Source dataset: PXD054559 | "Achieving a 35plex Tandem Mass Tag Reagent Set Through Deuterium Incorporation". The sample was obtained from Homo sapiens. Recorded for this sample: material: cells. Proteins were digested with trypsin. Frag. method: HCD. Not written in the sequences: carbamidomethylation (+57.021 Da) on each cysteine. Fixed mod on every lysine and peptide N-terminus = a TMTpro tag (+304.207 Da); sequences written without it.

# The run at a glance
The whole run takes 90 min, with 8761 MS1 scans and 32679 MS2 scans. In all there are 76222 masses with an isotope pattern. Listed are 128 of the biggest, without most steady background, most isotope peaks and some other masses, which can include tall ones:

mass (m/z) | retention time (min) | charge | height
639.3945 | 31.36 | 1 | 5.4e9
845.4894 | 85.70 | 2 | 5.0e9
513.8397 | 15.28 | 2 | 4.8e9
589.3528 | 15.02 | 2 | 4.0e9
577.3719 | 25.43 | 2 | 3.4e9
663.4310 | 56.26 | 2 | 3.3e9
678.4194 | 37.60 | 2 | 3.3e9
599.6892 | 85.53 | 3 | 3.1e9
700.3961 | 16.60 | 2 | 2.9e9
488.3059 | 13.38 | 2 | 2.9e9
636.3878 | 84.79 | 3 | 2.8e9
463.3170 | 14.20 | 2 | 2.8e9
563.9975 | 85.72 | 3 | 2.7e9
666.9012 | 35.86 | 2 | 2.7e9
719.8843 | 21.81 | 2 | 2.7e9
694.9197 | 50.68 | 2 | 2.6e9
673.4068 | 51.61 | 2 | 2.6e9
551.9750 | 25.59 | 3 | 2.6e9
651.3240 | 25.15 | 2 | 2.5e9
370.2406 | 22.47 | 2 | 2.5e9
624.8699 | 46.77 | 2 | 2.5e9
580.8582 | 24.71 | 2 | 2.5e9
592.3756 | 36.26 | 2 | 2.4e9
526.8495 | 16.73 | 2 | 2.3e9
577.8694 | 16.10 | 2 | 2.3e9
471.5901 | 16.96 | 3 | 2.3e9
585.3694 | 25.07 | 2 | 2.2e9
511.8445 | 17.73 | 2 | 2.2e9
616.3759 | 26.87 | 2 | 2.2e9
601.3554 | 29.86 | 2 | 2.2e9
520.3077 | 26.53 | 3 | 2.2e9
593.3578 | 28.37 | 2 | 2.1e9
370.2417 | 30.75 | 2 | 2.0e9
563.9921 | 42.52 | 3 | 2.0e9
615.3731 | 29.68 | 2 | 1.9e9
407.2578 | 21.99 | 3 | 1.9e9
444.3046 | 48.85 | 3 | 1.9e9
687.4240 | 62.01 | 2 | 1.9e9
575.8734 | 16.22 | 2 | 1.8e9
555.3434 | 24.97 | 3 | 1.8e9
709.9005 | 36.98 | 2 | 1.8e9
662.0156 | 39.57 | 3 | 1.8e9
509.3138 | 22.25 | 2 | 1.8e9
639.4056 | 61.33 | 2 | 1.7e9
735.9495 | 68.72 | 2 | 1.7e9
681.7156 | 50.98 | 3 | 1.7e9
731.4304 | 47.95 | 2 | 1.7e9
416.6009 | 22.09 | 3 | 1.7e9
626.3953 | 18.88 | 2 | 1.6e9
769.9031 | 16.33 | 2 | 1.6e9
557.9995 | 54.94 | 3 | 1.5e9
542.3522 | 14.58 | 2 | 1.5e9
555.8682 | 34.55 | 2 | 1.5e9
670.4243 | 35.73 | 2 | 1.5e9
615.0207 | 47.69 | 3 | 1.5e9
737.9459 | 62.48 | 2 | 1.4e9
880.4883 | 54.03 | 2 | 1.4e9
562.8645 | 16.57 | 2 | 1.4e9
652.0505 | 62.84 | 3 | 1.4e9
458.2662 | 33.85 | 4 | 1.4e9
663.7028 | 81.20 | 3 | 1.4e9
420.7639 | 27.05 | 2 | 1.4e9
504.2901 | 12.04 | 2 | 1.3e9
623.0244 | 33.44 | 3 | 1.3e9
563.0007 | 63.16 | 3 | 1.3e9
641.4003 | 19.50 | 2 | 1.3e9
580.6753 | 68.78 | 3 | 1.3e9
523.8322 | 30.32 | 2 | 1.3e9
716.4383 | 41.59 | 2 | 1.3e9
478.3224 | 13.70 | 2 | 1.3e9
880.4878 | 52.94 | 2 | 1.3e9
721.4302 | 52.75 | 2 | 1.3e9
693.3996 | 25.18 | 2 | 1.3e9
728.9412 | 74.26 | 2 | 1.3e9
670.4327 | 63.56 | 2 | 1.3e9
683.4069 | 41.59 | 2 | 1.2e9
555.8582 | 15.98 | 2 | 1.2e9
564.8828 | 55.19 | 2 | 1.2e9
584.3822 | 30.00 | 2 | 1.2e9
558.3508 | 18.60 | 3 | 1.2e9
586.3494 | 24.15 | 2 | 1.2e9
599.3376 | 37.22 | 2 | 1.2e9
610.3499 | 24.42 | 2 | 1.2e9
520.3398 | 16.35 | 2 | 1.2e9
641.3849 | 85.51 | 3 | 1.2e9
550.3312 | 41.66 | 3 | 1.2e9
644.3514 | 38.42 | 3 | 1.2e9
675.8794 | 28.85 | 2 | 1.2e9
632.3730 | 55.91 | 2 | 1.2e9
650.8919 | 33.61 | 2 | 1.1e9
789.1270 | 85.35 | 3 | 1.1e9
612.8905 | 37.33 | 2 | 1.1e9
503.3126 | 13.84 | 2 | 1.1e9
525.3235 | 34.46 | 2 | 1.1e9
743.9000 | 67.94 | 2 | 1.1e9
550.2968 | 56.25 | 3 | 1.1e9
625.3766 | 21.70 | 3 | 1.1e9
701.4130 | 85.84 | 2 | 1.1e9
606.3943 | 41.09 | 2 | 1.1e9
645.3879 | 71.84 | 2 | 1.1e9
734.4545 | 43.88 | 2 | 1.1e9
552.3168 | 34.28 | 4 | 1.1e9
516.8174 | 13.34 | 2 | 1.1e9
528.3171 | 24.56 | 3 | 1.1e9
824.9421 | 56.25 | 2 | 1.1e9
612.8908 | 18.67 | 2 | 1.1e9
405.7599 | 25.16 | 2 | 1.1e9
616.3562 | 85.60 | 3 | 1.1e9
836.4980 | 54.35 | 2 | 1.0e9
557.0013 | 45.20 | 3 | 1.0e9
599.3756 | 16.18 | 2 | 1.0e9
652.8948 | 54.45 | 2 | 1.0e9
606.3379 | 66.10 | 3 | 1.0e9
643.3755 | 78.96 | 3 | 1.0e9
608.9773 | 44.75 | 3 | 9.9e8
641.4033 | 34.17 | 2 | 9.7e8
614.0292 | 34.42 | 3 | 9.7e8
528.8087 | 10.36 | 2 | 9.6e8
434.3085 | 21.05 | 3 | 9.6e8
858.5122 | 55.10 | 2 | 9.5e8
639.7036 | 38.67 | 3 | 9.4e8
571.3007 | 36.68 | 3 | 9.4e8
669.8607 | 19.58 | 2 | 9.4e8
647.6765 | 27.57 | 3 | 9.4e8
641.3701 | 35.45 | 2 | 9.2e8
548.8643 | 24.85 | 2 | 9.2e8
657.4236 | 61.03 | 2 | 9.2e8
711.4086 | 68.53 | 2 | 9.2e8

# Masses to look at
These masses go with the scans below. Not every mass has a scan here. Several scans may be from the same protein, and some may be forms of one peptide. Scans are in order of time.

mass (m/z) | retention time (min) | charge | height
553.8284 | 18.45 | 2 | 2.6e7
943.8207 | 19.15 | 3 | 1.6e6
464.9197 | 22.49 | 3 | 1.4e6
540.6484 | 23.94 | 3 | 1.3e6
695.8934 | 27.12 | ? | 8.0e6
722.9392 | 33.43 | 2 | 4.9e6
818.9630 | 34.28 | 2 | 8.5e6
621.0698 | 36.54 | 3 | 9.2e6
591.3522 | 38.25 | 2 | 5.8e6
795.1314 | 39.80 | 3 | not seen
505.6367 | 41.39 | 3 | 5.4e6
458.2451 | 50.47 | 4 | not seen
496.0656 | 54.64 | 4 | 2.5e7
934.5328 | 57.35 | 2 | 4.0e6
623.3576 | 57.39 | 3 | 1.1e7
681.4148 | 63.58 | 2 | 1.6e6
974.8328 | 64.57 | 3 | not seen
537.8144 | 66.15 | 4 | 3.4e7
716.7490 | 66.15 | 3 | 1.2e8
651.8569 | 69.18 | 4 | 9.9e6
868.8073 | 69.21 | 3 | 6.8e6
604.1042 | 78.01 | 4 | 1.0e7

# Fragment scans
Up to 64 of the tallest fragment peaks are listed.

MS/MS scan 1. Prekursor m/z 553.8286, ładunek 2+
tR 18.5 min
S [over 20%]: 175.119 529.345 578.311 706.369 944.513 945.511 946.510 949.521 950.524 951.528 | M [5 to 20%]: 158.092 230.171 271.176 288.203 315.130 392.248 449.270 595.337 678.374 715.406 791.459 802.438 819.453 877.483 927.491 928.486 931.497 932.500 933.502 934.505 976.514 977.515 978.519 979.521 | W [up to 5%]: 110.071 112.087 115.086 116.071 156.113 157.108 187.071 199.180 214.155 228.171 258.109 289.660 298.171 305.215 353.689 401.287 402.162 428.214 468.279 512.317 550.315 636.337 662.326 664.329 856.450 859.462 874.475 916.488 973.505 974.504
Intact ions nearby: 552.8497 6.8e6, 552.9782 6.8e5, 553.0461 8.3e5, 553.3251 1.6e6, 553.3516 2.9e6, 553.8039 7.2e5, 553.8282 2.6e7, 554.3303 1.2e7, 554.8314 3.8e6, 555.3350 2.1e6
Best candidate: SGEQILR (confidence 0.50); else SGEQLLR (confidence 0.50)
Leucine and isoleucine cannot be told apart here.
From: Actin-related protein 6 (ACTR6, Q9GZN1) (or a close relative)
Fragment annotation (top candidate): imm R-17 at 112.087; y1-18 at 157.108; y1-17 at 158.092; y1 at 175.119; y2-17 at 271.176; y2 at 288.203; intact tag at 305.215; internal-GEQ at 315.130; b1 at 392.248; y3 at 401.287; internal-GEQI at 428.214; b2 at 449.270; y4-17 at 512.317; y4 at 529.345; a3 at 550.315; b3 at 578.311; a4 at 678.374; b4 at 706.369; y6 at 715.406; a5 at 791.459; b5 at 819.453

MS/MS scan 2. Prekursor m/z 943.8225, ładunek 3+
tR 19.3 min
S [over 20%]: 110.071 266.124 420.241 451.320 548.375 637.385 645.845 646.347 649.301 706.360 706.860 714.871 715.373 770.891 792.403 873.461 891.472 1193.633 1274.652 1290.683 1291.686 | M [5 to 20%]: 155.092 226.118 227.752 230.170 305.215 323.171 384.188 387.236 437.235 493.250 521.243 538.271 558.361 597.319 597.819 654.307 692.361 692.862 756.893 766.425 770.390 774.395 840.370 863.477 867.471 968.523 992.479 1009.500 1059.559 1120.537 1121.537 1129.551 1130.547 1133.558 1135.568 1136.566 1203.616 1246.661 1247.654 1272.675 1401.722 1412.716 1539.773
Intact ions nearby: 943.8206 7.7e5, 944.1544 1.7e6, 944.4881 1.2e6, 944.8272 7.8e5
Best candidate: DPSTSVPASGAHQPPQTTEGEK (confidence 0.99)
From: Serine/threonine-protein phosphatase 6 regulatory subunit 1 (PPP6R1, Q9UPN7)
Fragment annotation: imm H at 110.071; internal-QP at 226.118; internal-HQ at 266.124; intact tag at 305.215; internal-QPP at 323.171; internal-PASGA at 384.188; b1 at 420.241; y1 at 451.320; internal-PASGAH at 521.243; y8^2 at 597.319; y8^2+i at 597.819; y3 at 637.385; y9^2 at 645.845; y9^2+i at 646.347; internal-PPQTTE at 654.307; b12^2 at 706.360; b12^2+i at 706.860; y4 at 766.425; b13^2 at 770.390; b13^2+i at 770.891; b5-18 at 774.395; b5 at 792.403; a6 at 863.477; y5 at 867.471; b6-18 at 873.461; b6 at 891.472; y6 at 968.523; b8 at 1059.559; y8 at 1193.633; b10 at 1203.616; a11 at 1246.661; a11+i at 1247.654; y9-18 at 1272.675; b11 at 1274.652; y9 at 1290.683; y9+i at 1291.686; y10-17 at 1401.722; b13 at 1539.773

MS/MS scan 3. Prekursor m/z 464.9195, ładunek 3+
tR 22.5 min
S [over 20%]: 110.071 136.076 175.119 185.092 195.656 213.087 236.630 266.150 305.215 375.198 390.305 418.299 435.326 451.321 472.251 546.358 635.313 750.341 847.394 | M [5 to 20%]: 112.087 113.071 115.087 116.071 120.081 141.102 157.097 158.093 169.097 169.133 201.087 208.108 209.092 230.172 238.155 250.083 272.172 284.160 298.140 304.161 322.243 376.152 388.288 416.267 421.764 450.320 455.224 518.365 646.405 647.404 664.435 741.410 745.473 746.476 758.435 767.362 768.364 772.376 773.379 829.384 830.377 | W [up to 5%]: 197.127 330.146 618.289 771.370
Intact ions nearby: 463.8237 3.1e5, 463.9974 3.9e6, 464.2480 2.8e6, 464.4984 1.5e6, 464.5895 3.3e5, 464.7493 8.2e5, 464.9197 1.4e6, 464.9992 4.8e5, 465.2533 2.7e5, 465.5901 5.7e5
Best candidate: IQPDYPAER (confidence 0.99)
From: Histone deacetylase complex subunit SAP130 (SAP130, Q9H0E3)
Fragment annotation: imm R-17 at 112.087; imm Y at 136.076; internal-PA-28 at 141.102; y1-17 at 158.093; internal-PA at 169.097; y1 at 175.119; internal-PD-28 at 185.092; internal-AE at 201.087; internal-PD at 213.087; y4^2 at 236.630; internal-PAE at 298.140; y2 at 304.161; intact tag at 305.215; y3 at 375.198; internal-PDY at 376.152; a1 at 390.305; b1 at 418.299; y4-17 at 455.224; y4 at 472.251; a2 at 518.365; b2 at 546.358; y5-17 at 618.289; y5 at 635.313; b4-17 at 741.410; y6 at 750.341; b4 at 758.435; y7-18 at 829.384; y7 at 847.394

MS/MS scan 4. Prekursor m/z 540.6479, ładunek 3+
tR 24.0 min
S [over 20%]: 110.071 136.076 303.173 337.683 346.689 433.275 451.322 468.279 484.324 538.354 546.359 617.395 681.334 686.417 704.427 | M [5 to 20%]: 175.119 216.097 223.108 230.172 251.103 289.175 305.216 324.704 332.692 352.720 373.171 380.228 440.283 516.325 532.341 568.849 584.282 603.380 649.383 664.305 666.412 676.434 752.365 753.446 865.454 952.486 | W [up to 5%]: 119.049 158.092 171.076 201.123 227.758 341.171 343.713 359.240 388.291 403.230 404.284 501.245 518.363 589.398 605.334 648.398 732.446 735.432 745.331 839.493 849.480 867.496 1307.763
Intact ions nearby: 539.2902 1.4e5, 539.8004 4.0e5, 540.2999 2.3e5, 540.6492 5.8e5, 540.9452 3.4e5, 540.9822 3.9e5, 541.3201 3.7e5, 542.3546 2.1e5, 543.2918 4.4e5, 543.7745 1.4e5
Best candidate: QLASYSQSK (confidence 0.99)
From: Mitochondrial 2-oxoglutarate/malate carrier protein (SLC25A11, Q02978)
Fragment annotation: imm Y at 136.076; internal-SQ at 216.097; internal-SY-28 at 223.108; internal-SY at 251.103; intact tag at 305.216; y3-18^2 at 324.704; b1 at 433.275; y1 at 451.322; a2 at 518.363; y2 at 538.354; b2 at 546.359; a3 at 589.398; b3 at 617.395; y3-18 at 648.398; y3-17 at 649.383; y3 at 666.412; a4 at 676.434; b4-18 at 686.417; b4 at 704.427; y4-18 at 735.432; y4 at 753.446; a5 at 839.493; b5-18 at 849.480; b5 at 867.496

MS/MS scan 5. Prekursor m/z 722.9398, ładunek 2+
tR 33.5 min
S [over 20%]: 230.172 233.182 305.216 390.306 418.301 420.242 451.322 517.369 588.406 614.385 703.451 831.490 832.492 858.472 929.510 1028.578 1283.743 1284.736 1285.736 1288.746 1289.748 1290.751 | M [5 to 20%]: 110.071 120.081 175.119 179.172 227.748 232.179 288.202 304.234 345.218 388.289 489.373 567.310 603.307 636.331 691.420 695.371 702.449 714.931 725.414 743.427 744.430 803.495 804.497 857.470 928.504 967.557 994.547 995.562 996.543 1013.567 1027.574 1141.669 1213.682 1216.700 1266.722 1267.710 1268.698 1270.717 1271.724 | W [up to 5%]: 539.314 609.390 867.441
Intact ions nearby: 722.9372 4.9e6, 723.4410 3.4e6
Best candidate: IVANEYK (confidence 0.99)
From: Bromodomain-containing protein 9 (BRD9, Q9H8M2)
Fragment annotation: intact tag at 305.216; a1 at 390.306; b1 at 418.301; y1 at 451.322; a2 at 489.373; b2 at 517.369; b3 at 588.406; y2 at 614.385; b4 at 702.449; y3-18 at 725.414; y3 at 743.427; a5 at 803.495; b5 at 831.490; y4 at 857.470; y5 at 928.504; b6 at 994.547; y6 at 1027.574

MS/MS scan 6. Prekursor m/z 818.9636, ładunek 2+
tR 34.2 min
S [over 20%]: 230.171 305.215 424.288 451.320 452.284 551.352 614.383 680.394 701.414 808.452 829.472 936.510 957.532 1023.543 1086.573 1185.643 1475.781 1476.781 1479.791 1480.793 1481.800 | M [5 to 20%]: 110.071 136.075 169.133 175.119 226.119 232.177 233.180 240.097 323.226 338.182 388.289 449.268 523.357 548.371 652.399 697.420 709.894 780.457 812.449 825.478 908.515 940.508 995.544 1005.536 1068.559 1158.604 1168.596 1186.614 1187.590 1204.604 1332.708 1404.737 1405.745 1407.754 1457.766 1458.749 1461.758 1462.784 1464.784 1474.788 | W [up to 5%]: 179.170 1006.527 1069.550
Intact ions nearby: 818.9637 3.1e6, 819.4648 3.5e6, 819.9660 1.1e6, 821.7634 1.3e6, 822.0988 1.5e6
Best candidate: FVEQQSYK (confidence 0.99)
From: Protein SCAF11 (SCAF11, Q99590)
Fragment annotation: imm Y at 136.075; intact tag at 305.215; a1 at 424.288; y1 at 451.320; b1 at 452.284; a2 at 523.357; b2 at 551.352; y2 at 614.383; a3 at 652.399; b3 at 680.394; y3 at 701.414; a4 at 780.457; b4 at 808.452; y4-17 at 812.449; y4 at 829.472; a5 at 908.515; b5 at 936.510; y5-17 at 940.508; y5 at 957.532; a6 at 995.544; b6-18 at 1005.536; b6 at 1023.543; y6-18 at 1068.559; y6-17 at 1069.550; y6 at 1086.573; a7 at 1158.604; b7-18 at 1168.596; y7 at 1185.643; b7 at 1186.614

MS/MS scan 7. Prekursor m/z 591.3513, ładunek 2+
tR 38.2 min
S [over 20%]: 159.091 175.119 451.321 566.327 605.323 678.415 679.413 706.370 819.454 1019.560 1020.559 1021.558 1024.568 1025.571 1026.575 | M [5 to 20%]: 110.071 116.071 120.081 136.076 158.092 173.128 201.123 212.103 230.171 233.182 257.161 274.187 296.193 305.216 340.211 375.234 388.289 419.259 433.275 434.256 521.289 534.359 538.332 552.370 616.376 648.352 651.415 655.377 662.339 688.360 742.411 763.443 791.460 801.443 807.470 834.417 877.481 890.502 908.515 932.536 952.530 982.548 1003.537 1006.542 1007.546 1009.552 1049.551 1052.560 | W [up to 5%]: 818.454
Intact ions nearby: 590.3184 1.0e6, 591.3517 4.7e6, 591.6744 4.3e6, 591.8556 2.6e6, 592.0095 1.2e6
Best candidate: NFLQTVR (confidence 0.99)
From: MOB kinase activator 3A (MOB3A, Q96BX8)
Fragment annotation: imm F at 120.081; y1-17 at 158.092; y1 at 175.119; y2-17 at 257.161; y2 at 274.187; intact tag at 305.216; y3 at 375.234; b1 at 419.259; a2 at 538.332; b2 at 566.327; y5 at 616.376; a3 at 651.415; b3 at 679.413; y6 at 763.443; b4 at 807.470; b5-18 at 890.502; b5 at 908.515

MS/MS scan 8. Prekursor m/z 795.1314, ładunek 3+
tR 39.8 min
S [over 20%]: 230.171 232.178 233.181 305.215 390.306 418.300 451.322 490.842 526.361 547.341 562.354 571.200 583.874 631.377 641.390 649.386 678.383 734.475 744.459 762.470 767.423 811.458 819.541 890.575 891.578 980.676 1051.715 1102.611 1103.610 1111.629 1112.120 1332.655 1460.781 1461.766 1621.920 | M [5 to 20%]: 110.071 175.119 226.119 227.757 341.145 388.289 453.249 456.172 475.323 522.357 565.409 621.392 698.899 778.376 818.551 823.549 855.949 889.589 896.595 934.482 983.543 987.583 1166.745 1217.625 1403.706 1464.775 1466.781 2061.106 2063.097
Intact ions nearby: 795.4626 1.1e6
Best candidate: IGSSLPQDDDAPKK (confidence 0.90)
From: Transforming acidic coiled-coil-containing protein 2 (TACC2, O95359)
Fragment annotation: internal-PQ at 226.119; intact tag at 305.215; internal-PQD at 341.145; a1 at 390.306; b1 at 418.300; y1 at 451.322; internal-PQDD at 456.172; b2 at 475.323; y3^2 at 490.842; y4^2 at 526.361; b3 at 562.354; internal-PQDDD at 571.200; y5^2 at 583.874; a4 at 621.392; b4-18 at 631.377; y6^2 at 641.390; b4 at 649.386; y7^2 at 698.899; a5 at 734.475; b5-18 at 744.459; b5 at 762.470; y9^2 at 811.458; y3 at 980.676; y13^2 at 983.543; b7 at 987.583; y4 at 1051.715; b8 at 1102.611; b8+i at 1103.610; y5 at 1166.745; b10 at 1332.655; b11 at 1403.706; y9 at 1621.920

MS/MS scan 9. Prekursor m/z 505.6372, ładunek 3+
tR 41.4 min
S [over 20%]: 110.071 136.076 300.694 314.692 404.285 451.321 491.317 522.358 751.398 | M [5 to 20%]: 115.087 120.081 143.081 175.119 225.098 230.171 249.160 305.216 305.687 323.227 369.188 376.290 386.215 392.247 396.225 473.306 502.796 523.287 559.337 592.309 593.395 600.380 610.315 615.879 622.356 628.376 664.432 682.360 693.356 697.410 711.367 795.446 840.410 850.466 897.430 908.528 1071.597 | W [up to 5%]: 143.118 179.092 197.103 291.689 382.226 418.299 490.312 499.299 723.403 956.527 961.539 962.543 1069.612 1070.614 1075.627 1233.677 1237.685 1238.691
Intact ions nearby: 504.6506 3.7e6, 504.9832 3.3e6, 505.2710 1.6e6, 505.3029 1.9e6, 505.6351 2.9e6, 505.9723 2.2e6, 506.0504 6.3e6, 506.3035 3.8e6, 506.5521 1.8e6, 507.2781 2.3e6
Best candidate: VSMEVAAAK selected as M+1 (confidence 0.99)
From: 1-acyl-sn-glycerol-3-phosphate acyltransferase gamma (AGPAT3, Q9NRZ7)
Fragment annotation: intact tag at 305.216; a1 at 376.290; b1 at 404.285; y1 at 451.321; b2-18 at 473.306; b2 at 491.317; p-18^3 at 499.299; y2 at 522.358; y3 at 593.395; b3 at 622.356; y4 at 664.432; a4 at 723.403; b4 at 751.398; b5 at 850.466

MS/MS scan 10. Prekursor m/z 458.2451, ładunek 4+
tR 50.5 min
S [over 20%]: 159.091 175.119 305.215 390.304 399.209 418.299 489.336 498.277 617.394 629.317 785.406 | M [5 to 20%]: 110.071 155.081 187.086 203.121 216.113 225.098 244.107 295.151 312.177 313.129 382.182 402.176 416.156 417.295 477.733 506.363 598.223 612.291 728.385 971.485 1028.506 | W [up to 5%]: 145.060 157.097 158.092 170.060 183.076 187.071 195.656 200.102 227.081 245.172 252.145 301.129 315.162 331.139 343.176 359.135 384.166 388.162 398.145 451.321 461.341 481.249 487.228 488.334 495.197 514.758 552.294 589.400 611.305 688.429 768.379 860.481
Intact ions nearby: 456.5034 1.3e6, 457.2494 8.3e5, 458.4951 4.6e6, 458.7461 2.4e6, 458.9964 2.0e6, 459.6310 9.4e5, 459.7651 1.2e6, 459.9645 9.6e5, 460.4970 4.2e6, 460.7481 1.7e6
Best candidate: LAQANGWGVMVSHR (confidence 0.90)
From: Alpha-enolase (ENO1, P06733)
Fragment annotation: imm H at 110.071; internal-GV at 157.097; y1-17 at 158.092; imm W at 159.091; y1 at 175.119; internal-AQ at 200.102; internal-GW-28 at 216.113; internal-SH at 225.098; internal-GW at 244.107; y2-17 at 295.151; internal-GWG at 301.129; intact tag at 305.215; y2 at 312.177; y5^2 at 315.162; internal-WGV at 343.176; y3-17 at 382.182; a1 at 390.304; y3 at 399.209; b1 at 418.299; a2 at 461.341; y8-17^2 at 477.733; y4-17 at 481.249; b2 at 489.336; y4 at 498.277; y9^2 at 514.758; a3 at 589.400; y5-18 at 611.305; y5-17 at 612.291; b3 at 617.394; y5 at 629.317; b4 at 688.429; y6 at 728.385; y7-17 at 768.379; y7 at 785.406; y8 at 971.485; y9 at 1028.506

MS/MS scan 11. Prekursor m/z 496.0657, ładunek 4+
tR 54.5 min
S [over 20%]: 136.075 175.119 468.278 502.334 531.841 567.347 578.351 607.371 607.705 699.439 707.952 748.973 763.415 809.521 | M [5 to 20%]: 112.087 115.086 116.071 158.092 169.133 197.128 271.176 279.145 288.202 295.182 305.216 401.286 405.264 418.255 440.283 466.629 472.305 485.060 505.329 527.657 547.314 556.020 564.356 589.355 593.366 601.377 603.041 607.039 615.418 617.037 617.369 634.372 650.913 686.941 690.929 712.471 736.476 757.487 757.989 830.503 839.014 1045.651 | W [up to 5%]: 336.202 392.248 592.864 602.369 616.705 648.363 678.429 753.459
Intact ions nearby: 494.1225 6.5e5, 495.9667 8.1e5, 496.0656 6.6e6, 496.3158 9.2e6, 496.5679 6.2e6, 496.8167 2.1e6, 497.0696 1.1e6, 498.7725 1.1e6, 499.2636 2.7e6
Best candidate: YVPVRPRPPITLLR (confidence 0.99)
From: Histone deacetylase complex subunit SAP130 (SAP130, Q9H0E3)
Fragment annotation: imm R-17 at 112.087; imm Y at 136.075; y1-17 at 158.092; internal-VP-28 at 169.133; y1 at 175.119; internal-VP at 197.128; y2-17 at 271.176; y2 at 288.202; intact tag at 305.216; y3 at 401.286; y7^2 at 405.264; a1 at 440.283; b1 at 468.278; y12^3 at 472.305; y4 at 502.334; y13^3 at 505.329; b11^3 at 527.657; y9^2 at 531.841; b2 at 567.347; b7-17^2 at 578.351; y10-17^2 at 601.377; b13^3 at 603.041; y5 at 615.418; y11-17^2 at 650.913; y12-17^2 at 699.439; y12^2 at 707.952; y6 at 712.471; y13-17^2 at 748.973; y13^2 at 757.487; y13^2+i at 757.989; y7 at 809.521; b12-17^2 at 839.014; y9-17 at 1045.651

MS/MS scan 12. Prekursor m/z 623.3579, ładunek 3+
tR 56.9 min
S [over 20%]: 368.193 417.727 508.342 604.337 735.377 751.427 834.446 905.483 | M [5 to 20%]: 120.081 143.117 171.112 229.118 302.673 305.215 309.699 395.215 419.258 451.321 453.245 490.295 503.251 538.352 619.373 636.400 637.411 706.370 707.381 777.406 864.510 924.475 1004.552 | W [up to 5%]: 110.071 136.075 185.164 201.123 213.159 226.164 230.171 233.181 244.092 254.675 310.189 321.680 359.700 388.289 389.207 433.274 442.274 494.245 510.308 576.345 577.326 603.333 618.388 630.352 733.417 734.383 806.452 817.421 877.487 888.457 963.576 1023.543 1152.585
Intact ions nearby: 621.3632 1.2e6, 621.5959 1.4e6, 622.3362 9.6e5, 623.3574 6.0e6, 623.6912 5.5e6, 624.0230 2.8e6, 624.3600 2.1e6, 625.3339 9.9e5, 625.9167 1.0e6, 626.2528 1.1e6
Best candidate: NANMVAVLDQGK (confidence 0.99)
From: ATP-binding cassette sub-family B member 10, mitochondrial (ABCB10, Q9NRK6)
Fragment annotation: internal-VA-28 at 143.117; internal-VA at 171.112; internal-VL-28 at 185.164; internal-LD-28 at 201.123; internal-VL at 213.159; y1^2 at 226.164; internal-LD at 229.118; internal-DQ at 244.092; y2^2 at 254.675; intact tag at 305.215; y3-17^2 at 310.189; b1 at 419.258; y1 at 451.321; b2 at 490.295; y2 at 508.342; a3 at 576.345; b3 at 604.337; y3-18 at 618.388; y3-17 at 619.373; y3 at 636.400; a4 at 707.381; y4-18 at 733.417; b4 at 735.377; y4 at 751.427; a5 at 806.452; b5-17 at 817.421; b5 at 834.446; y5 at 864.510; a6 at 877.487; b6-17 at 888.457; b6 at 905.483; y6 at 963.576; b7 at 1004.552

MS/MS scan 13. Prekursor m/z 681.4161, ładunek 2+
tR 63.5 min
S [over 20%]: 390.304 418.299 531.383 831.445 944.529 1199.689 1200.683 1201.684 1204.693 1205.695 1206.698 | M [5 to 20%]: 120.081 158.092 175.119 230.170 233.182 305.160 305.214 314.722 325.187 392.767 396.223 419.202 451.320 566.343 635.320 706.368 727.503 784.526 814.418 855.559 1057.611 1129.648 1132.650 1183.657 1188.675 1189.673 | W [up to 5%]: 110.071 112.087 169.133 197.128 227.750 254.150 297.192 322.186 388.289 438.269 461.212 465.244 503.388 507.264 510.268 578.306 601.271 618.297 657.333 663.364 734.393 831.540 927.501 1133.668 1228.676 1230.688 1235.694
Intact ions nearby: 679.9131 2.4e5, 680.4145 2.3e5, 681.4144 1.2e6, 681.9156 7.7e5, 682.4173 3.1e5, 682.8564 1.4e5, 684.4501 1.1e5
Best candidate: ILPVGAANFR (confidence 0.99)
From: Alpha-enolase (ENO1, P06733)
Fragment annotation: imm R-17 at 112.087; imm F at 120.081; y1-17 at 158.092; y1 at 175.119; internal-PVG at 254.150; y2-17 at 305.160; intact tag at 305.214; y2 at 322.186; internal-PVGA at 325.187; a1 at 390.304; internal-PVGAA at 396.223; b1 at 418.299; y3-17 at 419.202; a2 at 503.388; y4 at 507.264; internal-PVGAAN at 510.268; b2 at 531.383; y5 at 578.306; y6-17 at 618.297; y6 at 635.320; b4 at 727.503; y7 at 734.393; b5 at 784.526; y8-17 at 814.418; y8 at 831.445; b6 at 855.559; y9-17 at 927.501; y9 at 944.529

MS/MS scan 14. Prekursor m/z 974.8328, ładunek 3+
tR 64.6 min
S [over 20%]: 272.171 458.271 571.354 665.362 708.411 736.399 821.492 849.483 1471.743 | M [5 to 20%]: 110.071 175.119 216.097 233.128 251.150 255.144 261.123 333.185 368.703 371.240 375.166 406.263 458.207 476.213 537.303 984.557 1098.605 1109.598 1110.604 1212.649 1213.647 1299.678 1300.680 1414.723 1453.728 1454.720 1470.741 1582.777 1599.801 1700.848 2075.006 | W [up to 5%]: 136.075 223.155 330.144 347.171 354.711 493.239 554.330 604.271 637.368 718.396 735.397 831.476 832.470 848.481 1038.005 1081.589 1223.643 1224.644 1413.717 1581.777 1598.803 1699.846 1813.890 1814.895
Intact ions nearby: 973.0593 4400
Best candidate: TMQALPYNTQGNSNNYLHLSVPR (confidence 0.99)
From: Complement C3 (C3, Q2UVX4, Bos taurus), a common contaminant
Fragment annotation: imm H at 110.071; imm Y at 136.075; y1 at 175.119; internal-NT at 216.097; internal-LH-28 at 223.155; internal-PY-28 at 233.128; internal-LH at 251.150; y2-17 at 255.144; internal-PY at 261.123; y2 at 272.171; y6^2 at 354.711; y3 at 371.240; internal-PYN at 375.166; b1 at 406.263; y4 at 458.271; internal-PYNT at 476.213; b2 at 537.303; y5-17 at 554.330; y5 at 571.354; internal-PYNTQ at 604.271; a3 at 637.368; b3 at 665.362; y6 at 708.411; b4 at 736.399; y7 at 821.492; b5-18 at 831.476; b5 at 849.483; y8 at 984.557; y9 at 1098.605; b7 at 1109.598; b7+i at 1110.604; y10 at 1212.649; y10+i at 1213.647; b8 at 1223.643; b8+i at 1224.644; y11 at 1299.678; y11+i at 1300.680; y12 at 1413.717; y12+i at 1414.723; y13-17 at 1453.728; y13-17+i at 1454.720; y13 at 1470.741; y13+i at 1471.743; y14-17 at 1581.777; y14-17+i at 1582.777; y14 at 1598.803; y14+i at 1599.801; y15 at 1699.846; y15+i at 1700.848; y16 at 1813.890; y16+i at 1814.895

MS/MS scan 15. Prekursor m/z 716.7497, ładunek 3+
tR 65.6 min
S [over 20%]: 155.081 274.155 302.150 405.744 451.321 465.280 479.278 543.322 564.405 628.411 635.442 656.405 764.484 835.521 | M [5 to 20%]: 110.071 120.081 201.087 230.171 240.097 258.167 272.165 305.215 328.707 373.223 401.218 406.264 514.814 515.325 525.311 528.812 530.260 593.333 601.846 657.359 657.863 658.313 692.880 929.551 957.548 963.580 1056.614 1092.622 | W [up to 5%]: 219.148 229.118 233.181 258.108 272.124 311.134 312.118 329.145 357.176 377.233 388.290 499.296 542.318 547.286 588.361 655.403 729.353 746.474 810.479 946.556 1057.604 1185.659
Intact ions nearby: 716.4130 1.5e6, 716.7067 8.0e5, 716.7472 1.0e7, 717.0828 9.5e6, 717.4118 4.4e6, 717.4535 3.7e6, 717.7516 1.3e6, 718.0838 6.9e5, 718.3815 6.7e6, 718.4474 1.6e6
Best candidate: THLPGFVEQAEALK (confidence 0.99)
From: Peroxiredoxin-5, mitochondrial (PRDX5, P30044)
Fragment annotation: imm H at 110.071; imm F at 120.081; internal-PG at 155.081; internal-AE at 201.087; internal-VE at 229.118; internal-EQ-18 at 240.097; internal-EQ at 258.108; internal-AEA at 272.124; b2^2 at 272.165; internal-PGF at 302.150; intact tag at 305.215; internal-EQA-18 at 311.134; b3^2 at 328.707; internal-EQA at 329.145; internal-VEQ at 357.176; b4^2 at 377.233; internal-PGFV at 401.218; b5^2 at 405.744; b1 at 406.264; y1 at 451.321; b6^2 at 479.278; a2 at 515.325; b2-18 at 525.311; b7^2 at 528.812; internal-PGFVE at 530.260; b2 at 543.322; y2 at 564.405; b8^2 at 593.333; a3 at 628.411; y3 at 635.442; b3 at 656.405; b9^2 at 657.359; b9^2+i at 657.863; b10^2 at 692.880; y4-18 at 746.474; y4 at 764.484; b5 at 810.479; y5 at 835.521; a6 at 929.551; y6-17 at 946.556; b6 at 957.548; y6 at 963.580; b7 at 1056.614; y7 at 1092.622; b8 at 1185.659

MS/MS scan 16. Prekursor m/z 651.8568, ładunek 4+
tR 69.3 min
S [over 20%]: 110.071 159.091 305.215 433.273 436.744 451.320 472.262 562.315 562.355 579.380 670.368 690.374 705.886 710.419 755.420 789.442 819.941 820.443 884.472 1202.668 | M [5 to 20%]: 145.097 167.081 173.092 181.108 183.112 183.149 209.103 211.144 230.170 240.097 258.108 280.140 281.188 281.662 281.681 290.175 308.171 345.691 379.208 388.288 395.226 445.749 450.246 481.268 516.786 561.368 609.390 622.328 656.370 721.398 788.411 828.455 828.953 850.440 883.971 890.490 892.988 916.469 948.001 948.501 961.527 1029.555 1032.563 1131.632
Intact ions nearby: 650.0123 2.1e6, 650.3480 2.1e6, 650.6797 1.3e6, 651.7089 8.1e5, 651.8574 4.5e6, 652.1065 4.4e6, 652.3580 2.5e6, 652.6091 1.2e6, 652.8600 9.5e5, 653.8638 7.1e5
Best candidate: QEQVTAAVAHAVEQQMQK (confidence 0.99)
From: Calcium homeostasis endoplasmic reticulum protein (CHERP, Q8IWX8)
Fragment annotation: imm H at 110.071; internal-TA-28 at 145.097; internal-TA at 173.092; internal-AH-28 at 181.108; internal-AH at 209.103; internal-EQ-18 at 240.097; internal-EQ at 258.108; internal-AHA at 280.140; y2-17^2 at 281.681; intact tag at 305.215; internal-VAH at 308.171; internal-AVAH at 379.208; b1 at 433.273; y1 at 451.320; y2-18 at 561.368; b2 at 562.315; y2-17 at 562.355; y2 at 579.380; b10^2 at 670.368; b3 at 690.374; b11^2 at 705.886; y3 at 710.419; b12^2 at 755.420; b4 at 789.442; b13^2 at 819.941; b13^2+i at 820.443; b14^2 at 883.971; b14^2+i at 884.472; b5 at 890.490; b15^2 at 948.001; b15^2+i at 948.501; b6 at 961.527; b7 at 1032.563; b8 at 1131.632; b9 at 1202.668

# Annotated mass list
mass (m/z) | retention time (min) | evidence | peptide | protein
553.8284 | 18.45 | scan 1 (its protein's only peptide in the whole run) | SGEQILR (I or L uncertain) | ACTR6 (or a close relative) (rests on one peptide)
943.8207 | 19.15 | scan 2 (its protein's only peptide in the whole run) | DPSTSVPASGAHQPPQTTEGEK | PPP6R1 (rests on one peptide)
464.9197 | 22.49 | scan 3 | IQPDYPAER | SAP130
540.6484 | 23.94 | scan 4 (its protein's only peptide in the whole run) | QLASYSQSK | SLC25A11 (rests on one peptide)
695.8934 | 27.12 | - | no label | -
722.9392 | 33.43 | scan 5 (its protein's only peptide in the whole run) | IVANEYK | BRD9 (rests on one peptide)
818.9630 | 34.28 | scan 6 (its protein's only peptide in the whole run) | FVEQQSYK | SCAF11 (rests on one peptide)
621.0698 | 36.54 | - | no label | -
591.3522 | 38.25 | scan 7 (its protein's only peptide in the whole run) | NFLQTVR | MOB3A (rests on one peptide)
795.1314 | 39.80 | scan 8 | IGSSLPQDDDAPKK | TACC2
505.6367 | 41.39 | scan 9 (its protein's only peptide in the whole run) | VSMEVAAAK selected as M+1 | AGPAT3 (rests on one peptide)
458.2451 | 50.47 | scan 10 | LAQANGWGVMVSHR | ENO1
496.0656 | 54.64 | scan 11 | YVPVRPRPPITLLR | SAP130
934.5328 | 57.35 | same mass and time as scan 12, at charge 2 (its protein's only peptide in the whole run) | NANMVAVLDQGK | ABCB10 (rests on one peptide)
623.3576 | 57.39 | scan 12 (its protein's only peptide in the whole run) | NANMVAVLDQGK | ABCB10 (rests on one peptide)
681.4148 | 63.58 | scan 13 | ILPVGAANFR | ENO1
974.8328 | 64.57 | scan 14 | TMQALPYNTQGNSNNYLHLSVPR | C3 of Bos taurus, a contaminant
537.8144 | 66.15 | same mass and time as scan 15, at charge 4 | THLPGFVEQAEALK | PRDX5
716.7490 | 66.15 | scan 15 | THLPGFVEQAEALK | PRDX5
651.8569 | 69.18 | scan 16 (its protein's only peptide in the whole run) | QEQVTAAVAHAVEQQMQK | CHERP (rests on one peptide)
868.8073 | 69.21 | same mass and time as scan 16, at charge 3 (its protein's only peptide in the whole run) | QEQVTAAVAHAVEQQMQK | CHERP (rests on one peptide)
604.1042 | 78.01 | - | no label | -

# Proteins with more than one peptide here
- Scans 3 and 11: 2 peptides of Histone deacetylase complex subunit SAP130 (SAP130, Q9H0E3). These scans cover residues 445-453 and 888-901 of its 1048 residues.
- Scans 10 and 13: 2 peptides of Alpha-enolase (ENO1, P06733). These scans cover residues 170-179 and 359-372 of its 434 residues.